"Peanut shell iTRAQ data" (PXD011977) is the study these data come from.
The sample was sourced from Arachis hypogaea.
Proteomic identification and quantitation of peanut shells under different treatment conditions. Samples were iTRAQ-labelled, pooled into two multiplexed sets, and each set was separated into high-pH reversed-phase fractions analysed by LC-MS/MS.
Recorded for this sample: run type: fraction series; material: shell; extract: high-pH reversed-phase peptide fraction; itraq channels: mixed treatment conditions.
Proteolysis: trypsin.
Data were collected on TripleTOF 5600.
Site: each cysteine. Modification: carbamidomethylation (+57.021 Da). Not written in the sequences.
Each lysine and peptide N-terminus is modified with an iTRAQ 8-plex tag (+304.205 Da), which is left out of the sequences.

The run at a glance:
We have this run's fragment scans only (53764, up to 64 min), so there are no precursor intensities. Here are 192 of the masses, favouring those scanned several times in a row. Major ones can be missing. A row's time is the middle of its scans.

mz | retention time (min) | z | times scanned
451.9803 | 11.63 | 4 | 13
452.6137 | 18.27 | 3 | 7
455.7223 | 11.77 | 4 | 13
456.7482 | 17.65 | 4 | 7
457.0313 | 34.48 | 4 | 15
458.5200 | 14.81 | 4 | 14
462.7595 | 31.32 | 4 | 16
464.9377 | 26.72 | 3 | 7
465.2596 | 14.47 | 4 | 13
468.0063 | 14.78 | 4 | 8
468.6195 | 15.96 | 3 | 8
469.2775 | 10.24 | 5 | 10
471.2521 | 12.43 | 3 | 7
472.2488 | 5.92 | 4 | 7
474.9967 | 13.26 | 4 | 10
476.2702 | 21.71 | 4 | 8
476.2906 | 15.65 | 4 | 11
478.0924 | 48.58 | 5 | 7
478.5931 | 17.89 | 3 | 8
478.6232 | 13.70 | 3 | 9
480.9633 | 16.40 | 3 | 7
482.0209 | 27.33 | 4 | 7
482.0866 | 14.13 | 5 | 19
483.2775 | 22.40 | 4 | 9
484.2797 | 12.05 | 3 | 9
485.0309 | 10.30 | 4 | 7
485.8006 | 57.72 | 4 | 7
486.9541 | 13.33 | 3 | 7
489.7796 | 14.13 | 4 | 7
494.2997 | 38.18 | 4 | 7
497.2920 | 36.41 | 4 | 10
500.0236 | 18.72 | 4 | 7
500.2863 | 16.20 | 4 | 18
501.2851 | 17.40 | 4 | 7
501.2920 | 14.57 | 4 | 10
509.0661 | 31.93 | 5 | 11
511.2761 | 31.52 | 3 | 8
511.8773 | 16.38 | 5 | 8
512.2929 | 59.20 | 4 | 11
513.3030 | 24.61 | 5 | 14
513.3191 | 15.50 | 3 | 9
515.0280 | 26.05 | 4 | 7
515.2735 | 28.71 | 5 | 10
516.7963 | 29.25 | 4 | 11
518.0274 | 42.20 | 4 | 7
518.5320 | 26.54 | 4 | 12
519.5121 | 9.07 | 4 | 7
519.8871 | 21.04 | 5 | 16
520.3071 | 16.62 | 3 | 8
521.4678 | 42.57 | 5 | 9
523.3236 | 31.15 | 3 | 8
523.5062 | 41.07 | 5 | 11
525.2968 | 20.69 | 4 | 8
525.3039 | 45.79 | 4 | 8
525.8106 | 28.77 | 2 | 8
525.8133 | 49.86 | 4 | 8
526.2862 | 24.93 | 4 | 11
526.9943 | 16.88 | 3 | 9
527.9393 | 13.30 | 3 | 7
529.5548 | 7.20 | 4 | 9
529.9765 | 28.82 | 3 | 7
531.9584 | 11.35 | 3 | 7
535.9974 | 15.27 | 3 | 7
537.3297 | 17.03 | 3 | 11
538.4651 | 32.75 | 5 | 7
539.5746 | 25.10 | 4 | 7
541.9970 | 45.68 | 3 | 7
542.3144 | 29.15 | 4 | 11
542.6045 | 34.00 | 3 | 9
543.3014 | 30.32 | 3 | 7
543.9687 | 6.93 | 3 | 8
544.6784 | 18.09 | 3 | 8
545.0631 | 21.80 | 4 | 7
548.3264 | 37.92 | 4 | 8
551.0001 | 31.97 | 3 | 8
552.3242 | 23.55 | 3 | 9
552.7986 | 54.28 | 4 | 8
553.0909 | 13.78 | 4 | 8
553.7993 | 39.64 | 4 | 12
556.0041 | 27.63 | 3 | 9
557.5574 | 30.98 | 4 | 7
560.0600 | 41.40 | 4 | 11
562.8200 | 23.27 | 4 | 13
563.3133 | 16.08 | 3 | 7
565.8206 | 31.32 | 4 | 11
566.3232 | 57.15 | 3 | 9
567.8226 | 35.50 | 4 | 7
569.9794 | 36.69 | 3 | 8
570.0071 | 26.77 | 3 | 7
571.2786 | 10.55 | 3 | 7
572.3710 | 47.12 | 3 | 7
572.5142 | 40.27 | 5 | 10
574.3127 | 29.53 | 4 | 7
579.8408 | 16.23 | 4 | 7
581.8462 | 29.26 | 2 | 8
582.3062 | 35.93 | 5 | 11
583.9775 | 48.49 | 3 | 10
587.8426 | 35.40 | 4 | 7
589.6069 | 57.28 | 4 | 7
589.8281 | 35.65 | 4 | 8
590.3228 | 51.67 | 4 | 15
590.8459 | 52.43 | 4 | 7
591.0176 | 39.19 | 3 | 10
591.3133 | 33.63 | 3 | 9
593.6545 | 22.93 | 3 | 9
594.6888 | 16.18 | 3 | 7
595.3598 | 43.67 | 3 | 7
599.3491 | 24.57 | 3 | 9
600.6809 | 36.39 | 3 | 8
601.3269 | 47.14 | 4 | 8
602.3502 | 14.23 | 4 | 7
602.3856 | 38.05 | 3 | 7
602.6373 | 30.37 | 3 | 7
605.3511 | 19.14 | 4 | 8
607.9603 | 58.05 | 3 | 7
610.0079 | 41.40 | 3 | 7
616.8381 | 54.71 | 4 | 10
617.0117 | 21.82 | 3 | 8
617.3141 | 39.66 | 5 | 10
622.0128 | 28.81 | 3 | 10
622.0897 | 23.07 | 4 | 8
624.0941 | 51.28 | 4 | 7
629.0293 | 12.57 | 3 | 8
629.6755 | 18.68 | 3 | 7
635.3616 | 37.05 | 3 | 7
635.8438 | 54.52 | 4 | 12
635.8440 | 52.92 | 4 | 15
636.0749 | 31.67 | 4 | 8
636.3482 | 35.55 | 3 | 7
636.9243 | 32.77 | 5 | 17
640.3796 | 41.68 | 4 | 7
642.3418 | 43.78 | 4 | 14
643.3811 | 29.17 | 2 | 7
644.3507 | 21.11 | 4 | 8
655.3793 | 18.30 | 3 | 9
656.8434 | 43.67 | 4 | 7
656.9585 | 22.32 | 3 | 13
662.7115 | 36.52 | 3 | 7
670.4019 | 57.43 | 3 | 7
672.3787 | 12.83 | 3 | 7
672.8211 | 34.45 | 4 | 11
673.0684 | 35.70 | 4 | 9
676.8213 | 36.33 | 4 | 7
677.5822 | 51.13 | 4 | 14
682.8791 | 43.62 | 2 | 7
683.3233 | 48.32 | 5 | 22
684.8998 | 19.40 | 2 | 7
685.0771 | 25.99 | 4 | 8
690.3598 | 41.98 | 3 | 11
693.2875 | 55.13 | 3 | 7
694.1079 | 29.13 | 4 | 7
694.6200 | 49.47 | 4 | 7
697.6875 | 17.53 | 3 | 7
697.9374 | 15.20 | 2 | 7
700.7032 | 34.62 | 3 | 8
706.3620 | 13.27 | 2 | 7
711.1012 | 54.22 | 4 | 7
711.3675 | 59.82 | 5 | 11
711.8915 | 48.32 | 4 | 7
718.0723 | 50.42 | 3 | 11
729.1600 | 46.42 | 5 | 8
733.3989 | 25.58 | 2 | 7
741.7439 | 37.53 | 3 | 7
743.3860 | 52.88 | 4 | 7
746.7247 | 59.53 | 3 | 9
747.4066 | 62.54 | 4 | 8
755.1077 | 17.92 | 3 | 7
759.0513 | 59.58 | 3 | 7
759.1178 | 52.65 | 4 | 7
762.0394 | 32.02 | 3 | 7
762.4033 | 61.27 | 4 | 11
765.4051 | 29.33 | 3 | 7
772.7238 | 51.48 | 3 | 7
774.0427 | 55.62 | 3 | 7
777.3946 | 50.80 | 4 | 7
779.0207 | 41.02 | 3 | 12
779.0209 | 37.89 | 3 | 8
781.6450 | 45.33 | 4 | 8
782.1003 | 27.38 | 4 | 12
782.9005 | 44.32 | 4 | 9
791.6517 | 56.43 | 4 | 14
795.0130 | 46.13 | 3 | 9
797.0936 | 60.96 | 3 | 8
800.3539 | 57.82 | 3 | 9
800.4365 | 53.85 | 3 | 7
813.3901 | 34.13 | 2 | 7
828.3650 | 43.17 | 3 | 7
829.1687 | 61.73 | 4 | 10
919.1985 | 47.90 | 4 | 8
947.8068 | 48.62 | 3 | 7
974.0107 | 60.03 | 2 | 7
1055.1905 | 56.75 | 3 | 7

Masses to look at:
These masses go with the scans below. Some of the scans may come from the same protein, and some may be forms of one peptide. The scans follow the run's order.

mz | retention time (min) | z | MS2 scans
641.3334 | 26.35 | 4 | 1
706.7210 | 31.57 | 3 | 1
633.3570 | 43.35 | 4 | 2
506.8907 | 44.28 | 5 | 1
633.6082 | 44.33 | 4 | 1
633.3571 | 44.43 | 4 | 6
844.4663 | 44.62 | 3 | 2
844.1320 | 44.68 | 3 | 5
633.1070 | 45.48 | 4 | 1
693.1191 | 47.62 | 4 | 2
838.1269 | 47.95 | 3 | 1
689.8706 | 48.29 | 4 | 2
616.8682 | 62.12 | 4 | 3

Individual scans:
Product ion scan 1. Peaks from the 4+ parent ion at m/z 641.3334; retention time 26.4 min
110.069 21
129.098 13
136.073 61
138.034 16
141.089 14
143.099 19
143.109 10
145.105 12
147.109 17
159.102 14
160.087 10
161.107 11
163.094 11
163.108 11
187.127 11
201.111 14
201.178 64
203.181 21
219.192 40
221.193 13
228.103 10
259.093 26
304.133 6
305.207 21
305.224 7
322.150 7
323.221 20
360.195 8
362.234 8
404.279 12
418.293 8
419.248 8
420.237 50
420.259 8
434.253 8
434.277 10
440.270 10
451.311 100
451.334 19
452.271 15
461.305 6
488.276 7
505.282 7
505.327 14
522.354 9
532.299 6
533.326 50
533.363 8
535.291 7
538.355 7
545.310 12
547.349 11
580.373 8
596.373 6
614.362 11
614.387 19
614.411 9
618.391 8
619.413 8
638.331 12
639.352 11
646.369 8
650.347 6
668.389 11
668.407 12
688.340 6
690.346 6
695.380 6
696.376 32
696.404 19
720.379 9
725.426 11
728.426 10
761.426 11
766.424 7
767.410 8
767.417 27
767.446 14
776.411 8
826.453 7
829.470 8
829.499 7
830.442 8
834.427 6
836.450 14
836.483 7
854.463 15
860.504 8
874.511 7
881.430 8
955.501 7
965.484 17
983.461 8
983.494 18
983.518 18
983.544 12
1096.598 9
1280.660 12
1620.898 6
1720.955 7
Best candidate: VEYASQ(deam)ILFHEMNQDK with an M+1 precursor
Conf.: 60%
Also possible: VEYASQ(deam)ILFHEMNQ(deam)DK [20%]; VEYASQ(deam)ILFHEMN(deam)QDK [5%]
Protein: Aminotransferase-like plant mobile domain-containing protein (Ahy_B04g072557, A0A444ZNA5)
Matched peaks, assuming the first:
110.069,immonium H
136.073,immonium Y
404.279,b(1)
451.311,y(1)
505.327,a(2)
533.326,b(2)
668.389,a(3)
696.376,b(3)
767.417,b(4)
826.453,a(5)
836.450,b(5)-18
854.463,b(5)
955.501,a(6)
965.484,b(6)-18
983.494,b(6)
1096.598,b(7)

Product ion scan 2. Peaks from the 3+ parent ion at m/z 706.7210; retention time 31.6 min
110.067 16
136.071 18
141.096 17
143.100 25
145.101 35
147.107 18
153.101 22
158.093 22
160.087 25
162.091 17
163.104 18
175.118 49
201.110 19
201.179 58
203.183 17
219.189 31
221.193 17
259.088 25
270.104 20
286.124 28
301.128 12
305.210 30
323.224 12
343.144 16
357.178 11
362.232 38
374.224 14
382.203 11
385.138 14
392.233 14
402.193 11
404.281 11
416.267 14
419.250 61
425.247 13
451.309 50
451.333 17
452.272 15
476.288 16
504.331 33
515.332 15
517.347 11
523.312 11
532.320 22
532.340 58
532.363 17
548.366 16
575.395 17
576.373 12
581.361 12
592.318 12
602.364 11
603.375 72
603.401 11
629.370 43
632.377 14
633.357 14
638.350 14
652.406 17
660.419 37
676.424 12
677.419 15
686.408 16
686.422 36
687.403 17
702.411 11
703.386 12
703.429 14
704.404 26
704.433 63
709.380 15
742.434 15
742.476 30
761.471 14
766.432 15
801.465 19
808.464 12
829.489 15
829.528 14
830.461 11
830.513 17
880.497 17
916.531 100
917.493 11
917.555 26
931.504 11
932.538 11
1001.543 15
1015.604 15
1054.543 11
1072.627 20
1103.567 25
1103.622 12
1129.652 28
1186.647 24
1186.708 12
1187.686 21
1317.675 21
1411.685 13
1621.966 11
Best candidate: GGLATPMGGGVSSLNVQLR
Conf.: 99%
Also possible: none in contention
Protein: Isopropylmalate dehydrogenase-like domain-containing protein (Ahy_Scaffold1g107188, A0A444WUX6)
Matched peaks:
158.093,y(1)-17
175.118,y(1)
286.124,internal-PMG
305.210,tag ion
343.144,internal-PMGG
362.232,b(1)
416.267,y(3)
419.250,b(2)
515.332,y(4)
532.340,b(3)
603.375,b(4)
629.370,y(5)
676.424,a(5)
686.408,b(5)-18
704.433,b(5)
801.465,b(6)
829.489,y(7)
916.531,y(8)
1015.604,y(9)
1072.627,y(10)
1103.567,b(10)
1129.652,y(11)
1186.647,y(12)
1317.675,y(13)

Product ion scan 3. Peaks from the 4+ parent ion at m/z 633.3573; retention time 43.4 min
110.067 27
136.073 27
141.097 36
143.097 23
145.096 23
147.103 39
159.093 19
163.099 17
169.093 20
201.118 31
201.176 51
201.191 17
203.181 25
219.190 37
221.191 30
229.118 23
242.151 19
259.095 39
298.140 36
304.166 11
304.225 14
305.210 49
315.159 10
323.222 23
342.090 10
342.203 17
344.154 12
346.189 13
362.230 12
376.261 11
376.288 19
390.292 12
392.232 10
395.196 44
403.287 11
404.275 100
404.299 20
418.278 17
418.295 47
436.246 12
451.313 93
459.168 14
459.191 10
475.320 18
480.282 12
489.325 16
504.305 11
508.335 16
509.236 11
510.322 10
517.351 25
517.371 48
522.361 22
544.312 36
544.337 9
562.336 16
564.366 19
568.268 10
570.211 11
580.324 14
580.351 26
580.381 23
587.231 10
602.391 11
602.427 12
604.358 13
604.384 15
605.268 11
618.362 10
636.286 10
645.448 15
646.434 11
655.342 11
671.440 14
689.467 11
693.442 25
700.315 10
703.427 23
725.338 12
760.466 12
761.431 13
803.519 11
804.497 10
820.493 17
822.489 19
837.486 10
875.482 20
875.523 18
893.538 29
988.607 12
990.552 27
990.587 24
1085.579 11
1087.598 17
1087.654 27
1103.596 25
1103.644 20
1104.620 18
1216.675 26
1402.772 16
Best candidate: VLQN(deam)DIDLLNPPAELEK
Conf.: 85%
Also possible: VLQ(deam)NDIDLLNPPAELEK [15%]
The peaks do not settle the modification site.
Protein: 40S ribosomal protein S27 (Ahy_A08g039444, A0A445BWT3)
Matched peaks, assuming the first:
298.140,internal-PAE
342.203,internal-IDL
376.288,a(1)
395.196,internal-PPAE
404.275,b(1)
451.313,y(1)
517.371,b(2)
544.312,y(7)^2
580.351,y(2)
693.442,y(3)
822.489,y(4)
875.482,b(5)
875.523,y(5)-18
893.538,y(5)
990.587,y(6)
1085.579,b(7)-18
1103.596,b(7)
1216.675,b(8)

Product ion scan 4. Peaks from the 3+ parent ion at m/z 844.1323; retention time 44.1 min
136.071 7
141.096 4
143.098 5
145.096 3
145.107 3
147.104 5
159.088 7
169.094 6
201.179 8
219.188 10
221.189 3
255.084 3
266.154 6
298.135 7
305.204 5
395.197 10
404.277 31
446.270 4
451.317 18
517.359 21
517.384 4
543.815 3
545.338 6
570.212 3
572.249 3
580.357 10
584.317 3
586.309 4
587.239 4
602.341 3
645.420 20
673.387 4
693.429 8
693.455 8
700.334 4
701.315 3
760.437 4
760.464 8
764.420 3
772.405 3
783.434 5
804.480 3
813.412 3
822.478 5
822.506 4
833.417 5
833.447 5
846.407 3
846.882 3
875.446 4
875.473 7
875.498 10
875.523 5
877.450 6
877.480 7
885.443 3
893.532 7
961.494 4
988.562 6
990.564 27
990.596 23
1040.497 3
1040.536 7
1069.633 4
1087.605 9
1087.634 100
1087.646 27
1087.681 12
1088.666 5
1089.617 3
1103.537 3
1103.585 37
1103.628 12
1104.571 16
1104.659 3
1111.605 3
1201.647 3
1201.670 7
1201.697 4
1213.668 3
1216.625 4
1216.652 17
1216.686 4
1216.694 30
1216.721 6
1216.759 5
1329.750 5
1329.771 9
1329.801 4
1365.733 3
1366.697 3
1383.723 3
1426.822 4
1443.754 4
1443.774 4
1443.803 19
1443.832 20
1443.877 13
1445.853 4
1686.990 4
The same neutral mass as scan 3, at another charge. Recurring here: scan 3's b(7), b(8), y(1), y(2), y(3), y(4), y(5) and y(6).
Best candidate: VLQN(deam)DIDLLNPPAELEK
Conf.: 98%
Also possible: none in contention
Protein: 40S ribosomal protein S27 (Ahy_A08g039444, A0A445BWT3)
Matched peaks:
404.277,b(1)
451.317,y(1)
517.359,b(2)
580.357,y(2)
645.420,b(3)
693.455,y(3)
760.464,b(4)
804.480,y(4)-18
822.478,y(4)
875.473,b(5)
875.523,y(5)-18
877.480,y(13)-17^2
893.532,y(5)
988.562,b(6)
990.564,y(6)
1069.633,y(7)-18
1087.634,y(7)
1103.585,b(7)
1201.670,y(8)
1216.686,b(8)
1329.750,b(9)
1443.803,b(10)

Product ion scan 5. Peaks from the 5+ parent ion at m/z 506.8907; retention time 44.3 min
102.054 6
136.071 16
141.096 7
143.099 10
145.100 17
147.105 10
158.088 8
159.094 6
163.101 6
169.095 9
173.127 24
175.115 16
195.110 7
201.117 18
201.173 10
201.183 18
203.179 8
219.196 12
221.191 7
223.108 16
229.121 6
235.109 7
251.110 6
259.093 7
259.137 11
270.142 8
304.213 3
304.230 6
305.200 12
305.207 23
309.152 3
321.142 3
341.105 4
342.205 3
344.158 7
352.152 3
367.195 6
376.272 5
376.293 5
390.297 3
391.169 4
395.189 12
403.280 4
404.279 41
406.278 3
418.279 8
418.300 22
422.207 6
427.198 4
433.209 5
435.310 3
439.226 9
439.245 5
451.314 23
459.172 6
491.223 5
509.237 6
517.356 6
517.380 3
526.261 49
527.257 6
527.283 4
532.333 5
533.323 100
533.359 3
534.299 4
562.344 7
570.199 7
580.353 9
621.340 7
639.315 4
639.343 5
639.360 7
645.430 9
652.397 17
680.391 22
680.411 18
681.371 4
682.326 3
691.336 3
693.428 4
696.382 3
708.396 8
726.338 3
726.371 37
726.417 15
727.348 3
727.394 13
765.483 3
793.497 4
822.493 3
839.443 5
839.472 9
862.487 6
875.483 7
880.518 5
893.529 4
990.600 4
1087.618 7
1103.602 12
Same neutral mass as scan 3, at another charge. The peaks in common include that scan's b(1), b(5), b(7), y(1), y(2), y(4) and y(5).
Best candidate: VLQN(deam)DIDLLNPPAELEK
Conf.: 65%
Also possible: none in contention
Protein: 40S ribosomal protein S27 (Ahy_A08g039444, A0A445BWT3), if the peptide is right
Matched peaks:
102.054,immonium E
376.293,a(1)
404.279,b(1)
451.314,y(1)
517.356,b(2)
562.344,y(2)-18
580.353,y(2)
645.430,b(3)
822.493,y(4)
875.483,b(5)
893.529,y(5)
1087.618,y(7)
1103.602,b(7)

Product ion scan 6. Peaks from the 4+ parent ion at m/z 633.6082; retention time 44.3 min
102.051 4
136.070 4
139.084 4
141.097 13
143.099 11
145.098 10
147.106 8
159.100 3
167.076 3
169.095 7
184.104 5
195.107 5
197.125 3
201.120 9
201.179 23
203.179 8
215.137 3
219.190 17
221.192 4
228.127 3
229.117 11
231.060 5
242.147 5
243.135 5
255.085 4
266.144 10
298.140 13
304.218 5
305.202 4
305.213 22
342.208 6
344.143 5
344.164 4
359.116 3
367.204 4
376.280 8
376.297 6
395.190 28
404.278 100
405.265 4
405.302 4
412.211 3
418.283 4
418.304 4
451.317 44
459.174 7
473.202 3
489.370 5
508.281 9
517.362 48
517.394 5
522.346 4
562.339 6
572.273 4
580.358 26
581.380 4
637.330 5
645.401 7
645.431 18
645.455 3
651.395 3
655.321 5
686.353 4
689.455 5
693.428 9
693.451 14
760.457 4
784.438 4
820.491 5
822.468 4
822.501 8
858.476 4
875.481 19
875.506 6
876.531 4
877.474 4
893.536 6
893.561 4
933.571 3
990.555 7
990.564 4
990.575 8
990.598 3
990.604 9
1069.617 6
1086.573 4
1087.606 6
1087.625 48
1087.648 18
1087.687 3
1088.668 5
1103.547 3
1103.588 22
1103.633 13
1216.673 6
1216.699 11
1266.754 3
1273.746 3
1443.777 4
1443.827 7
Best candidate: VLQN(deam)DIDLLNPPAELEK with an M+1 precursor
Conf.: 75%
Also possible: VLQN(deam)DIDLLN(deam)PPAELEK [15%]
Either deamidation, or the instrument picked a heavier isotope.
Protein: 40S ribosomal protein S27 (Ahy_A08g039444, A0A445BWT3)
Matched peaks, assuming the first:
215.137,internal-EL-28
229.117,internal-DI
231.060,internal-N(deam)D
243.135,internal-EL
298.140,internal-PAE
305.213,tag ion
344.143,internal-N(deam)DI
376.280,a(1)
395.190,internal-PPAE
404.278,b(1)
451.317,y(1)
459.174,internal-N(deam)DID
489.370,a(2)
517.362,b(2)
580.358,y(2)
645.431,b(3)
693.451,y(3)
760.457,b(4)
822.501,y(4)
875.481,b(5)
875.506,y(5)-18
877.474,y(13)-17^2
893.536,y(5)
990.575,y(6)
1069.617,y(7)-18
1086.573,b(7)-17
1087.625,y(7)
1103.588,b(7)
1216.673,b(8)
1443.777,b(10)

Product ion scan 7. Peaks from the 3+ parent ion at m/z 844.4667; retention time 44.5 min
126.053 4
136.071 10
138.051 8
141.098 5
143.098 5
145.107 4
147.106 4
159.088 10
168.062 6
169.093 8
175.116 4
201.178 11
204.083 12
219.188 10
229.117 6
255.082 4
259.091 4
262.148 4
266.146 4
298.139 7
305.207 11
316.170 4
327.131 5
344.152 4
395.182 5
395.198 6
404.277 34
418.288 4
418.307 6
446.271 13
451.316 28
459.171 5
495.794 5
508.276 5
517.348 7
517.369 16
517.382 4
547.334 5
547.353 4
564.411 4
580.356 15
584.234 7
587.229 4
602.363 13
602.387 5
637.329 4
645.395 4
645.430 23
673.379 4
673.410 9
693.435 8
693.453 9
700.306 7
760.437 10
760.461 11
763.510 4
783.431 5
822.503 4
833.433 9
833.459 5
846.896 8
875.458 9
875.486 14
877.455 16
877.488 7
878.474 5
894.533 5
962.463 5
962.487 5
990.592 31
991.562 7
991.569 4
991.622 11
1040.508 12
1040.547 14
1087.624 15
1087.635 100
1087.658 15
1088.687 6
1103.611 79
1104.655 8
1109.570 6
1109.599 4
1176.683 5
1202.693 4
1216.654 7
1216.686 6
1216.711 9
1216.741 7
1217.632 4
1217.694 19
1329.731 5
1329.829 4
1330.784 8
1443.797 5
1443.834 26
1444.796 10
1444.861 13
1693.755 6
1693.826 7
Relative to scan 3, this peptide measures about 0.98 Da heavier. Recurring here: scan 3's b(5), b(7), b(8), y(1), y(2), y(3), y(4) and y(6).
Best candidate: VLQN(deam)DIDLLN(deam)PPAELEK
Conf.: 75%
Also possible: VLQN(deam)DIDLLNPPAELEK with an M+1 precursor [25%]
Either deamidation, or the instrument picked a heavier isotope.
Protein: 40S ribosomal protein S27 (Ahy_A08g039444, A0A445BWT3)
Matched peaks, assuming the first:
395.198,internal-PPAE
404.277,b(1)
451.316,y(1)
495.794,y(6)^2
517.369,b(2)
580.356,y(2)
637.329,internal-PPAELE
645.430,b(3)
693.453,y(3)
760.461,b(4)
822.503,y(4)
875.486,b(5)
877.488,y(13)-18^2
990.592,y(6)
1087.635,y(7)
1103.611,b(7)
1216.686,b(8)
1444.796,b(10)

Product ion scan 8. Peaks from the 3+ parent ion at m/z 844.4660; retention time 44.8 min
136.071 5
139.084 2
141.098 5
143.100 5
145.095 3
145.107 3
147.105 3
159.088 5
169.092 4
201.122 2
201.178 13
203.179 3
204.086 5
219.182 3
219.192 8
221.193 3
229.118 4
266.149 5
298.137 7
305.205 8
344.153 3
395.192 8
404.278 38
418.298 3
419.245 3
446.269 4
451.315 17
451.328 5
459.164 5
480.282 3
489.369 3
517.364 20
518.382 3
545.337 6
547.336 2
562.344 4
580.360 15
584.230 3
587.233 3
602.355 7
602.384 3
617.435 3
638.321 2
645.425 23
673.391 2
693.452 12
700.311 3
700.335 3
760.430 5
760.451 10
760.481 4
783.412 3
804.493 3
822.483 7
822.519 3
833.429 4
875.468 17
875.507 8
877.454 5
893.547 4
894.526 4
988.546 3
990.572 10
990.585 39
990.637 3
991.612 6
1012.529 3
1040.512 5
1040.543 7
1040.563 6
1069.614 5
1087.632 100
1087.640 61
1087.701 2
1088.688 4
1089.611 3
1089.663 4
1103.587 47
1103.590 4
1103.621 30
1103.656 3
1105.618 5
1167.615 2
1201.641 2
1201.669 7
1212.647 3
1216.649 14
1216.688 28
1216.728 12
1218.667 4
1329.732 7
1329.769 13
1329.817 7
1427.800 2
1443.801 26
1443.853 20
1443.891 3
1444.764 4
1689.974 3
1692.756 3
Best candidate: VLQN(deam)DIDLLNPPAELEK with an M+1 precursor
Conf.: 90%
Also possible: none in contention
Protein: 40S ribosomal protein S27 (Ahy_A08g039444, A0A445BWT3)
Matched peaks:
201.122,internal-DI-28
229.118,internal-DI
266.149,internal-PPA
298.137,internal-PAE
395.192,internal-PPAE
404.278,b(1)
451.315,y(1)
489.369,a(2)
517.364,b(2)
562.344,y(2)-18
580.360,y(2)
617.435,a(3)
645.425,b(3)
693.452,y(3)
760.451,b(4)
804.493,y(4)-18
822.483,y(4)
875.468,b(5)
875.507,y(5)-18
988.546,b(6)
990.572,y(6)
1069.614,y(7)-18
1087.632,y(7)
1103.587,b(7)
1201.669,y(8)
1216.688,b(8)
1329.769,b(9)
1443.801,b(10)

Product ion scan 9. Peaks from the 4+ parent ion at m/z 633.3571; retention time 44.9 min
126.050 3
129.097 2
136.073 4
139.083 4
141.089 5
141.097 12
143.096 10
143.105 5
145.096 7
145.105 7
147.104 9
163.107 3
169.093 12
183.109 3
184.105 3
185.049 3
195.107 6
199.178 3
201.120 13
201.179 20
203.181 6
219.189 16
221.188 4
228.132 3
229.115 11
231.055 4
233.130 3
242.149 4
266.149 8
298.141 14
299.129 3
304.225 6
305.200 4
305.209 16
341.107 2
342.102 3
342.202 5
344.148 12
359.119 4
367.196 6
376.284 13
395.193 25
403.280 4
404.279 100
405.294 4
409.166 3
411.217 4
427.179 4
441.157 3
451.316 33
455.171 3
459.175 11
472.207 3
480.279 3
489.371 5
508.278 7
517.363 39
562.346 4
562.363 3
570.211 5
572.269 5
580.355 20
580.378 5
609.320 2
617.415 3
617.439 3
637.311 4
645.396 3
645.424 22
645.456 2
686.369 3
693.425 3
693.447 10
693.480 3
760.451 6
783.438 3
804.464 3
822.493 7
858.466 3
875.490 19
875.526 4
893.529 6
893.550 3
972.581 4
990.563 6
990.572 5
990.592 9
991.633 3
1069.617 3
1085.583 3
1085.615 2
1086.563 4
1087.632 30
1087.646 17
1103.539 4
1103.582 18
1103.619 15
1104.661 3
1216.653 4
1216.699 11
Same precursor as scan 3. Recurring here: scan 3's b(7), b(8), y(1), y(2), y(3), y(4), y(5) and y(6).
Best candidate: VLQN(deam)DIDLLNPPAELEK
Conf.: 98%
Also possible: none in contention
Protein: 40S ribosomal protein S27 (Ahy_A08g039444, A0A445BWT3)
Matched peaks:
228.132,internal-LN
242.149,internal-LQ
266.149,internal-PPA
298.141,internal-PAE
342.202,internal-IDL
359.119,internal-QN(deam)D
376.284,a(1)
395.193,internal-PPAE
404.279,b(1)
451.316,y(1)
459.175,internal-N(deam)DID
472.207,internal-LQN(deam)D
489.371,a(2)
508.278,internal-PPAEL
517.363,b(2)
562.346,y(2)-18
580.355,y(2)
617.439,a(3)
645.424,b(3)
693.447,y(3)
760.451,b(4)
804.464,y(4)-18
822.493,y(4)
858.466,b(5)-17
875.490,b(5)
875.526,y(5)-18
893.529,y(5)
972.581,y(6)-18
990.572,y(6)
1069.617,y(7)-18
1085.583,b(7)-18
1086.563,b(7)-17
1087.632,y(7)
1103.582,b(7)
1216.653,b(8)

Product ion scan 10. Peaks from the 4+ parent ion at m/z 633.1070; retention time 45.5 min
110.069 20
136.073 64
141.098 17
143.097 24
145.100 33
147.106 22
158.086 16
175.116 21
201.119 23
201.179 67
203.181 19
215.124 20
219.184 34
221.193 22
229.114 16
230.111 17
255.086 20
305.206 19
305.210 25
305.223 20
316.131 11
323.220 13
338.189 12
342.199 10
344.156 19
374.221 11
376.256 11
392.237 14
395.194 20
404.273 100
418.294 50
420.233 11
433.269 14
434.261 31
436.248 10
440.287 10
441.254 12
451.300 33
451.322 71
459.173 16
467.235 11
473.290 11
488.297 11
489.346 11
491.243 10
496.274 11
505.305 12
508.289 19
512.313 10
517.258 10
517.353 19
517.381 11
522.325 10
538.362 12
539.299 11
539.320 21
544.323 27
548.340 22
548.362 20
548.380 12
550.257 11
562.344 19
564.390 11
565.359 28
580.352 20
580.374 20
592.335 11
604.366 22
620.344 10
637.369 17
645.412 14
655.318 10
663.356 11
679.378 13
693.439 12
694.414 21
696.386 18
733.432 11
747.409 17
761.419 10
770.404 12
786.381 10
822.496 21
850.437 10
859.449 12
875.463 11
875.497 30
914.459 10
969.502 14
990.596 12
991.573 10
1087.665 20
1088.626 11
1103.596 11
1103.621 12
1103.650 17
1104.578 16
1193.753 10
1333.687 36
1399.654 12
Relative to scan 4, this peptide measures about 0.98 Da lighter. The peaks in common include scan 4's b(1), b(3), y(1), y(2), y(3) and y(4).
Best candidate: VLQNDIDLLNPPAELEK
Conf.: 99%
Also possible: none in contention
Protein: 40S ribosomal protein S27 (Ahy_A08g039444, A0A445BWT3)
Matched peaks:
404.273,b(1)
451.322,y(1)
544.323,y(7)^2
562.344,y(2)-18
580.352,y(2)
592.335,y(8)-18^2
645.412,b(3)
693.439,y(3)
822.496,y(4)
875.497,y(5)-18
990.596,y(6)

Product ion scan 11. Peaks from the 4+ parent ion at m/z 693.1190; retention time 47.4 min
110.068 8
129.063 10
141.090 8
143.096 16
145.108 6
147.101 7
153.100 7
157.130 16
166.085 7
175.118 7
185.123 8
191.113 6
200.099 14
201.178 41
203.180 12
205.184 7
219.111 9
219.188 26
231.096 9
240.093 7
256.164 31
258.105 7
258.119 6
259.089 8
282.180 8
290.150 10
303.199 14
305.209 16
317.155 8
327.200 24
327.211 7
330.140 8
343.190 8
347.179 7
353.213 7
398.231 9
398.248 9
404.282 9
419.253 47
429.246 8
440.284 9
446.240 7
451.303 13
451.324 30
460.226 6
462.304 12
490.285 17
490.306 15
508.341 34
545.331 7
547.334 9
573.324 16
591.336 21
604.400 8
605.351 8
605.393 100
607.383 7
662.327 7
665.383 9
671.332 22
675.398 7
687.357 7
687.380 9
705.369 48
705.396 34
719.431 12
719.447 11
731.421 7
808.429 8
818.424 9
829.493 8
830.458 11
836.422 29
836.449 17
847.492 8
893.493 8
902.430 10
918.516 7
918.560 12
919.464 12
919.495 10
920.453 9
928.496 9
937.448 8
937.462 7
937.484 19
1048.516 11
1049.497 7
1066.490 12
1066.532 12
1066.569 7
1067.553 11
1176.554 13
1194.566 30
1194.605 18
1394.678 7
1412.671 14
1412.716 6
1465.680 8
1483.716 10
Best candidate: NATNMTEQFAALAAIAQNPGK
Conf.: 99%
Also possible: none in contention
Protein: a variant or close relative of Puromycin-sensitive aminopeptidase (Ahy_B03g064170, A0A444ZZ57)
Matched peaks:
219.111,internal-FA
231.096,internal-TE
256.164,internal-AAL
290.150,internal-FAA
303.199,y(3)^2
305.209,tag ion
327.200,internal-AALA
419.253,b(1)
451.324,y(1)
462.304,a(2)
490.285,b(2)
508.341,y(2)
573.324,b(3)-18
591.336,b(3)
605.393,y(3)
687.380,b(4)-18
705.396,b(4)
719.431,y(4)
808.429,a(5)
818.424,b(5)-18
830.458,y(5)-17
836.422,b(5)
847.492,y(5)
918.516,y(6)
919.464,b(6)-18
920.453,b(6)-17
937.462,b(6)
1048.516,b(7)-18
1049.497,b(7)-17
1066.532,b(7)
1176.554,b(8)-18
1194.566,b(8)
1394.678,b(10)-18
1412.671,b(10)
1465.680,b(11)-18
1483.716,b(11)

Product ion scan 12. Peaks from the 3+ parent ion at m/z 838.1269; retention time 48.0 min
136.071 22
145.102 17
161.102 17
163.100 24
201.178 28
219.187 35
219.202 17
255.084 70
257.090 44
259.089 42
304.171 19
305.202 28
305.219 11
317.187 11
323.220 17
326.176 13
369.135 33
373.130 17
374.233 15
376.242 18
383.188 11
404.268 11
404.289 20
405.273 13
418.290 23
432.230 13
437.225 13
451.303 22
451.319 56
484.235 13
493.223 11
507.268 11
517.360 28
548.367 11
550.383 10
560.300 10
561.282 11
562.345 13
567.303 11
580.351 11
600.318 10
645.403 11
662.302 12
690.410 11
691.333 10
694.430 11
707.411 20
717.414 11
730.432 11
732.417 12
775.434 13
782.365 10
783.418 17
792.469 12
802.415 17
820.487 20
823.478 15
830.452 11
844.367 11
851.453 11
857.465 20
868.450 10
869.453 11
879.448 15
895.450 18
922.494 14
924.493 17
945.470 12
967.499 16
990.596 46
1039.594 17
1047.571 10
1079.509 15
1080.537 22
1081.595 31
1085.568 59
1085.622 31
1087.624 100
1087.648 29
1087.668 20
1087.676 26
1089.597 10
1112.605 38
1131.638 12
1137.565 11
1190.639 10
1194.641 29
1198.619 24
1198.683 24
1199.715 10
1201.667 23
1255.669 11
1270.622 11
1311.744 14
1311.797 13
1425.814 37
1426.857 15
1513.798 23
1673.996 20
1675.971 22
Against scan 10, this peptide measures about 17.04 Da lighter. Recurring here: that scan's y(1), y(2) and y(6).
Best candidate: VLQN(-nh3)DIDLLNPPAELEK
Conf.: 55%
Also possible: VLQ(-nh3)NDIDLLNPPAELEK [20%]
The peaks do not settle the modification site.
Protein: 40S ribosomal protein S27 (Ahy_A08g039444, A0A445BWT3), if the peptide is right
Matched peaks, assuming the first:
404.289,b(1)
451.319,y(1)
517.360,b(2)
562.345,y(2)-18
580.351,y(2)
857.465,b(5)
990.596,y(6)
1085.568,b(7)
1087.624,y(7)
1198.683,b(8)
1201.667,y(8)
1311.744,b(9)
1425.814,b(10)

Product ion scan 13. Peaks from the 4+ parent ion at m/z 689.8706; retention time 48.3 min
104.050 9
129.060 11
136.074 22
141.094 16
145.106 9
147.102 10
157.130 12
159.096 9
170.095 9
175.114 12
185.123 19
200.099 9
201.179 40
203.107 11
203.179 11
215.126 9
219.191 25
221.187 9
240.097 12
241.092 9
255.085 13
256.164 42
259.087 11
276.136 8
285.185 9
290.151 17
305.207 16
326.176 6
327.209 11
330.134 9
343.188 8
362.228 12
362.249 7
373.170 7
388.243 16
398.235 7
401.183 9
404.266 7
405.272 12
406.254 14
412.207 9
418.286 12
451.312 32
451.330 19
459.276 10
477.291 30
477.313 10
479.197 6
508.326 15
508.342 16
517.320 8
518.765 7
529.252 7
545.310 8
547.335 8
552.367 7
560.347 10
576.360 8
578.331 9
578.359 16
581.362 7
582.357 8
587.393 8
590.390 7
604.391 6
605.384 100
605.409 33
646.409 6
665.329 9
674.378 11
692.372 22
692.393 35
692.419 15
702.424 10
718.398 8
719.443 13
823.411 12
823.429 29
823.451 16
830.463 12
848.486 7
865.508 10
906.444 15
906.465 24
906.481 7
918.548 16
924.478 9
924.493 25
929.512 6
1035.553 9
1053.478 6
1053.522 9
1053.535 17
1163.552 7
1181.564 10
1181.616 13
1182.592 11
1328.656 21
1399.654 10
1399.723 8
Best candidate: TATNMTEQFAALAAIAQNPGK
Conf.: 99%
Also possible: none in contention
Protein: Puromycin-sensitive aminopeptidase (Ahy_B03g064170, A0A444ZZ57)
Matched peaks:
104.050,immonium M
256.164,internal-AAL
290.151,internal-FAA
406.254,b(1)
451.312,y(1)
477.291,b(2)
508.342,y(2)
605.384,y(3)
674.378,b(4)-18
692.393,b(4)
719.443,y(4)
823.429,b(5)
830.463,y(5)-17
906.465,b(6)-18
918.548,y(6)
924.478,b(6)
1053.522,b(7)
1163.552,b(8)-18
1181.564,b(8)
1328.656,b(9)

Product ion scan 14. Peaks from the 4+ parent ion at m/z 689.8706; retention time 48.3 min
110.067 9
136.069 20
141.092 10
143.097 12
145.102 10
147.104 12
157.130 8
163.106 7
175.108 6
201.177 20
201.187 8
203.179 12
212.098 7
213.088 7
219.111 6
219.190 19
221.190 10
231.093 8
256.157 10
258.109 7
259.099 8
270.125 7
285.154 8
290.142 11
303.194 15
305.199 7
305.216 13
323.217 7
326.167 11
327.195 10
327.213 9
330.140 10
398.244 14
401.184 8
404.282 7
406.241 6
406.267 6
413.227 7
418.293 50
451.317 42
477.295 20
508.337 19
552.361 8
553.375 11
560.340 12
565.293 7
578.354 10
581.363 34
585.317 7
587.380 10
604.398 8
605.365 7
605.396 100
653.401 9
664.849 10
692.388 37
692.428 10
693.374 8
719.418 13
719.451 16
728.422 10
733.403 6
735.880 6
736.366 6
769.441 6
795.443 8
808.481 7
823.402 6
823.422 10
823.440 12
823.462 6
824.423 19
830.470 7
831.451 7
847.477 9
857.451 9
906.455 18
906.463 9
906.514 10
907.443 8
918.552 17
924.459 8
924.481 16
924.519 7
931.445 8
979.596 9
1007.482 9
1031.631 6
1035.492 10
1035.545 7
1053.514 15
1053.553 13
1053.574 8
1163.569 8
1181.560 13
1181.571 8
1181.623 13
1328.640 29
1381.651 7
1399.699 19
Same precursor as scan 13 and at about the same time. The peaks in common include scan 13's b(5), b(6), b(7), b(8), b(9), y(1), y(2) and y(3).
Best candidate: TATNMTEQFAALAAIAQNPGK
Conf.: 99%
Also possible: none in contention
Protein: Puromycin-sensitive aminopeptidase (Ahy_B03g064170, A0A444ZZ57)
Matched peaks:
303.194,y(3)^2
406.267,b(1)
451.317,y(1)
477.295,b(2)
508.337,y(2)
560.340,b(3)-18
578.354,b(3)
587.380,y(3)-18
605.396,y(3)
692.388,b(4)
823.422,b(5)
830.470,y(5)-17
906.463,b(6)-18
907.443,b(6)-17
924.481,b(6)
1031.631,y(7)
1035.492,b(7)-18
1053.514,b(7)
1163.569,b(8)-18
1181.571,b(8)
1328.640,b(9)
1381.651,b(10)-18
1399.699,b(10)

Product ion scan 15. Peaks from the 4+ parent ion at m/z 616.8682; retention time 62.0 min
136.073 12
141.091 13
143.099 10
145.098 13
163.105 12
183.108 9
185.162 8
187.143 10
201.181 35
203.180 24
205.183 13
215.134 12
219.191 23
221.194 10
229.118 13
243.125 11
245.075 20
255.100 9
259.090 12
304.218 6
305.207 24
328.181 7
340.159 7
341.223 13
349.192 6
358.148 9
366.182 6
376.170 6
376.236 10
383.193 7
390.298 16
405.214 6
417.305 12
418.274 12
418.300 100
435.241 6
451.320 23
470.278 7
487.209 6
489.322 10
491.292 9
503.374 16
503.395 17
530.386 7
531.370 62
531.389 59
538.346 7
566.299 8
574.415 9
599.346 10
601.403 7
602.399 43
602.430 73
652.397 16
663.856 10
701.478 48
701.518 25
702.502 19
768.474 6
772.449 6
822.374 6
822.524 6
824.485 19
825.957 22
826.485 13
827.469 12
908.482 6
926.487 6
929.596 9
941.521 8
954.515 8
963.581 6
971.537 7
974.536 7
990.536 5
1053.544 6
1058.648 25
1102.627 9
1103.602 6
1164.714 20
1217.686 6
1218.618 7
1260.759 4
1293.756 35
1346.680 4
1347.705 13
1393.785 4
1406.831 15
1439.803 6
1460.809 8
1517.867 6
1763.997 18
Best candidate: LLAVIDELEALRPEFK
Conf.: 99%
Also possible: none in contention
Protein: MPN domain-containing protein (Ahy_B01g055575, A0A445AWI6)
Matched peaks:
390.298,a(1)
418.300,b(1)
451.320,y(1)
470.278,internal-EALR
487.209,internal-DELE
503.395,a(2)
531.389,b(2)
538.346,y(6)-18^2
574.415,a(3)
602.430,b(3)
701.478,b(4)
824.485,y(4)
825.957,y(11)^2
929.596,b(6)
963.581,y(5)-17
1058.648,b(7)
1164.714,y(7)
1293.756,y(8)
1406.831,y(9)
1517.867,y(10)-18
1763.997,y(12)

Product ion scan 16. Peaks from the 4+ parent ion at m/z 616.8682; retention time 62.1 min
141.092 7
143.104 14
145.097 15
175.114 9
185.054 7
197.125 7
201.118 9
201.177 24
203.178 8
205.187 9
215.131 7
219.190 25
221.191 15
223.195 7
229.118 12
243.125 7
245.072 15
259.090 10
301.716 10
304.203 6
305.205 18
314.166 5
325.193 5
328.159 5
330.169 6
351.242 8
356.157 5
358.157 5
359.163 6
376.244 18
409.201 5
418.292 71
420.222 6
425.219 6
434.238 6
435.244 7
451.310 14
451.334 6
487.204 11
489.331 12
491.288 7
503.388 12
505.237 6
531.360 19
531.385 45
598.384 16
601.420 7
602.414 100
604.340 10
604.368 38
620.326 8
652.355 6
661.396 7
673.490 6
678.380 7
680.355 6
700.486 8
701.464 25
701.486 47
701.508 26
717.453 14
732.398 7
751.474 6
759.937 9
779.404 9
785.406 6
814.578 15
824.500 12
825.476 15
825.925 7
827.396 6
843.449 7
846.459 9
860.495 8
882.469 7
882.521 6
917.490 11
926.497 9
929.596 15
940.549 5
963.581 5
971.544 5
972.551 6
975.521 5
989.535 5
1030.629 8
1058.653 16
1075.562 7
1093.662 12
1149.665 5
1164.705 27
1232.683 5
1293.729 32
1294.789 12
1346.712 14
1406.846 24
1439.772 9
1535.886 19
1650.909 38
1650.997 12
The same precursor as scan 15 and at about the same time. The peaks in common include that scan's b(2), b(4), b(6), b(7), y(1), y(7), y(8) and y(9).
Best candidate: LLAVIDELEALRPEFK
Conf.: 99%
Also possible: none in contention
Protein: MPN domain-containing protein (Ahy_B01g055575, A0A445AWI6)
Matched peaks:
418.292,b(1)
451.310,y(1)
487.204,internal-DELE
503.388,a(2)
531.385,b(2)
598.384,y(2)
602.414,b(3)
673.490,a(4)
701.486,b(4)
759.937,y(10)-17^2
814.578,b(5)
929.596,b(6)
1058.653,b(7)
1093.662,y(6)
1164.705,y(7)
1293.729,y(8)
1406.846,y(9)
1535.886,y(10)
1650.909,y(11)

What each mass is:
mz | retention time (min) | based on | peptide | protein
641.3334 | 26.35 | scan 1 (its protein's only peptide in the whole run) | VEYASQ(deam)ILFHEMNQDK with an M+1 precursor (modification uncertain) | Aminotransferase-like plant mobile domain-containing protein (A0A444ZNA5) (rests on one peptide)
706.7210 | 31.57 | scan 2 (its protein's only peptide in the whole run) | GGLATPMGGGVSSLNVQLR | Isopropylmalate dehydrogenase-like domain-containing protein (A0A444WUX6) (rests on one peptide)
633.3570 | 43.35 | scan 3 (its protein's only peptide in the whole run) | VLQN(deam)DIDLLNPPAELEK (site uncertain) | 40S ribosomal protein S27 (A0A445BWT3) (rests on one peptide)
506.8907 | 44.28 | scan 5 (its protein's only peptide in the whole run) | VLQN(deam)DIDLLNPPAELEK (uncertain) | 40S ribosomal protein S27 (A0A445BWT3), if the peptide is right (rests on one peptide)
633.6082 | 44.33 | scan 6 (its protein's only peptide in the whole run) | VLQN(deam)DIDLLNPPAELEK with an M+1 precursor (uncertain) | 40S ribosomal protein S27 (A0A445BWT3) (rests on one peptide)
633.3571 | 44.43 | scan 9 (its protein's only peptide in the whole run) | VLQN(deam)DIDLLNPPAELEK | 40S ribosomal protein S27 (A0A445BWT3) (rests on one peptide)
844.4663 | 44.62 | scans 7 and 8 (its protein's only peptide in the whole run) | VLQN(deam)DIDLLNPPAELEK with an M+1 precursor | 40S ribosomal protein S27 (A0A445BWT3) (rests on one peptide)
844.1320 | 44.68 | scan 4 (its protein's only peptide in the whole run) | VLQN(deam)DIDLLNPPAELEK | 40S ribosomal protein S27 (A0A445BWT3) (rests on one peptide)
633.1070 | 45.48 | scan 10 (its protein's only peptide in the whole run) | VLQNDIDLLNPPAELEK | 40S ribosomal protein S27 (A0A445BWT3) (rests on one peptide)
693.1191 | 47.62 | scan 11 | NATNMTEQFAALAAIAQNPGK | a variant or close relative of Puromycin-sensitive aminopeptidase (A0A444ZZ57)
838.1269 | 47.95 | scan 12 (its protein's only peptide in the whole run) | VLQN(-nh3)DIDLLNPPAELEK (uncertain) | 40S ribosomal protein S27 (A0A445BWT3), if the peptide is right (rests on one peptide)
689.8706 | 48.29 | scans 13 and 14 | TATNMTEQFAALAAIAQNPGK | Puromycin-sensitive aminopeptidase (A0A444ZZ57)
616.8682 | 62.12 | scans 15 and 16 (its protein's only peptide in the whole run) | LLAVIDELEALRPEFK | MPN domain-containing protein (A0A445AWI6) (rests on one peptide)

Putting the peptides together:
- Scans 11, 13 and 14: 2 peptides of Puromycin-sensitive aminopeptidase (Ahy_B03g064170, A0A444ZZ57) or of its close relatives.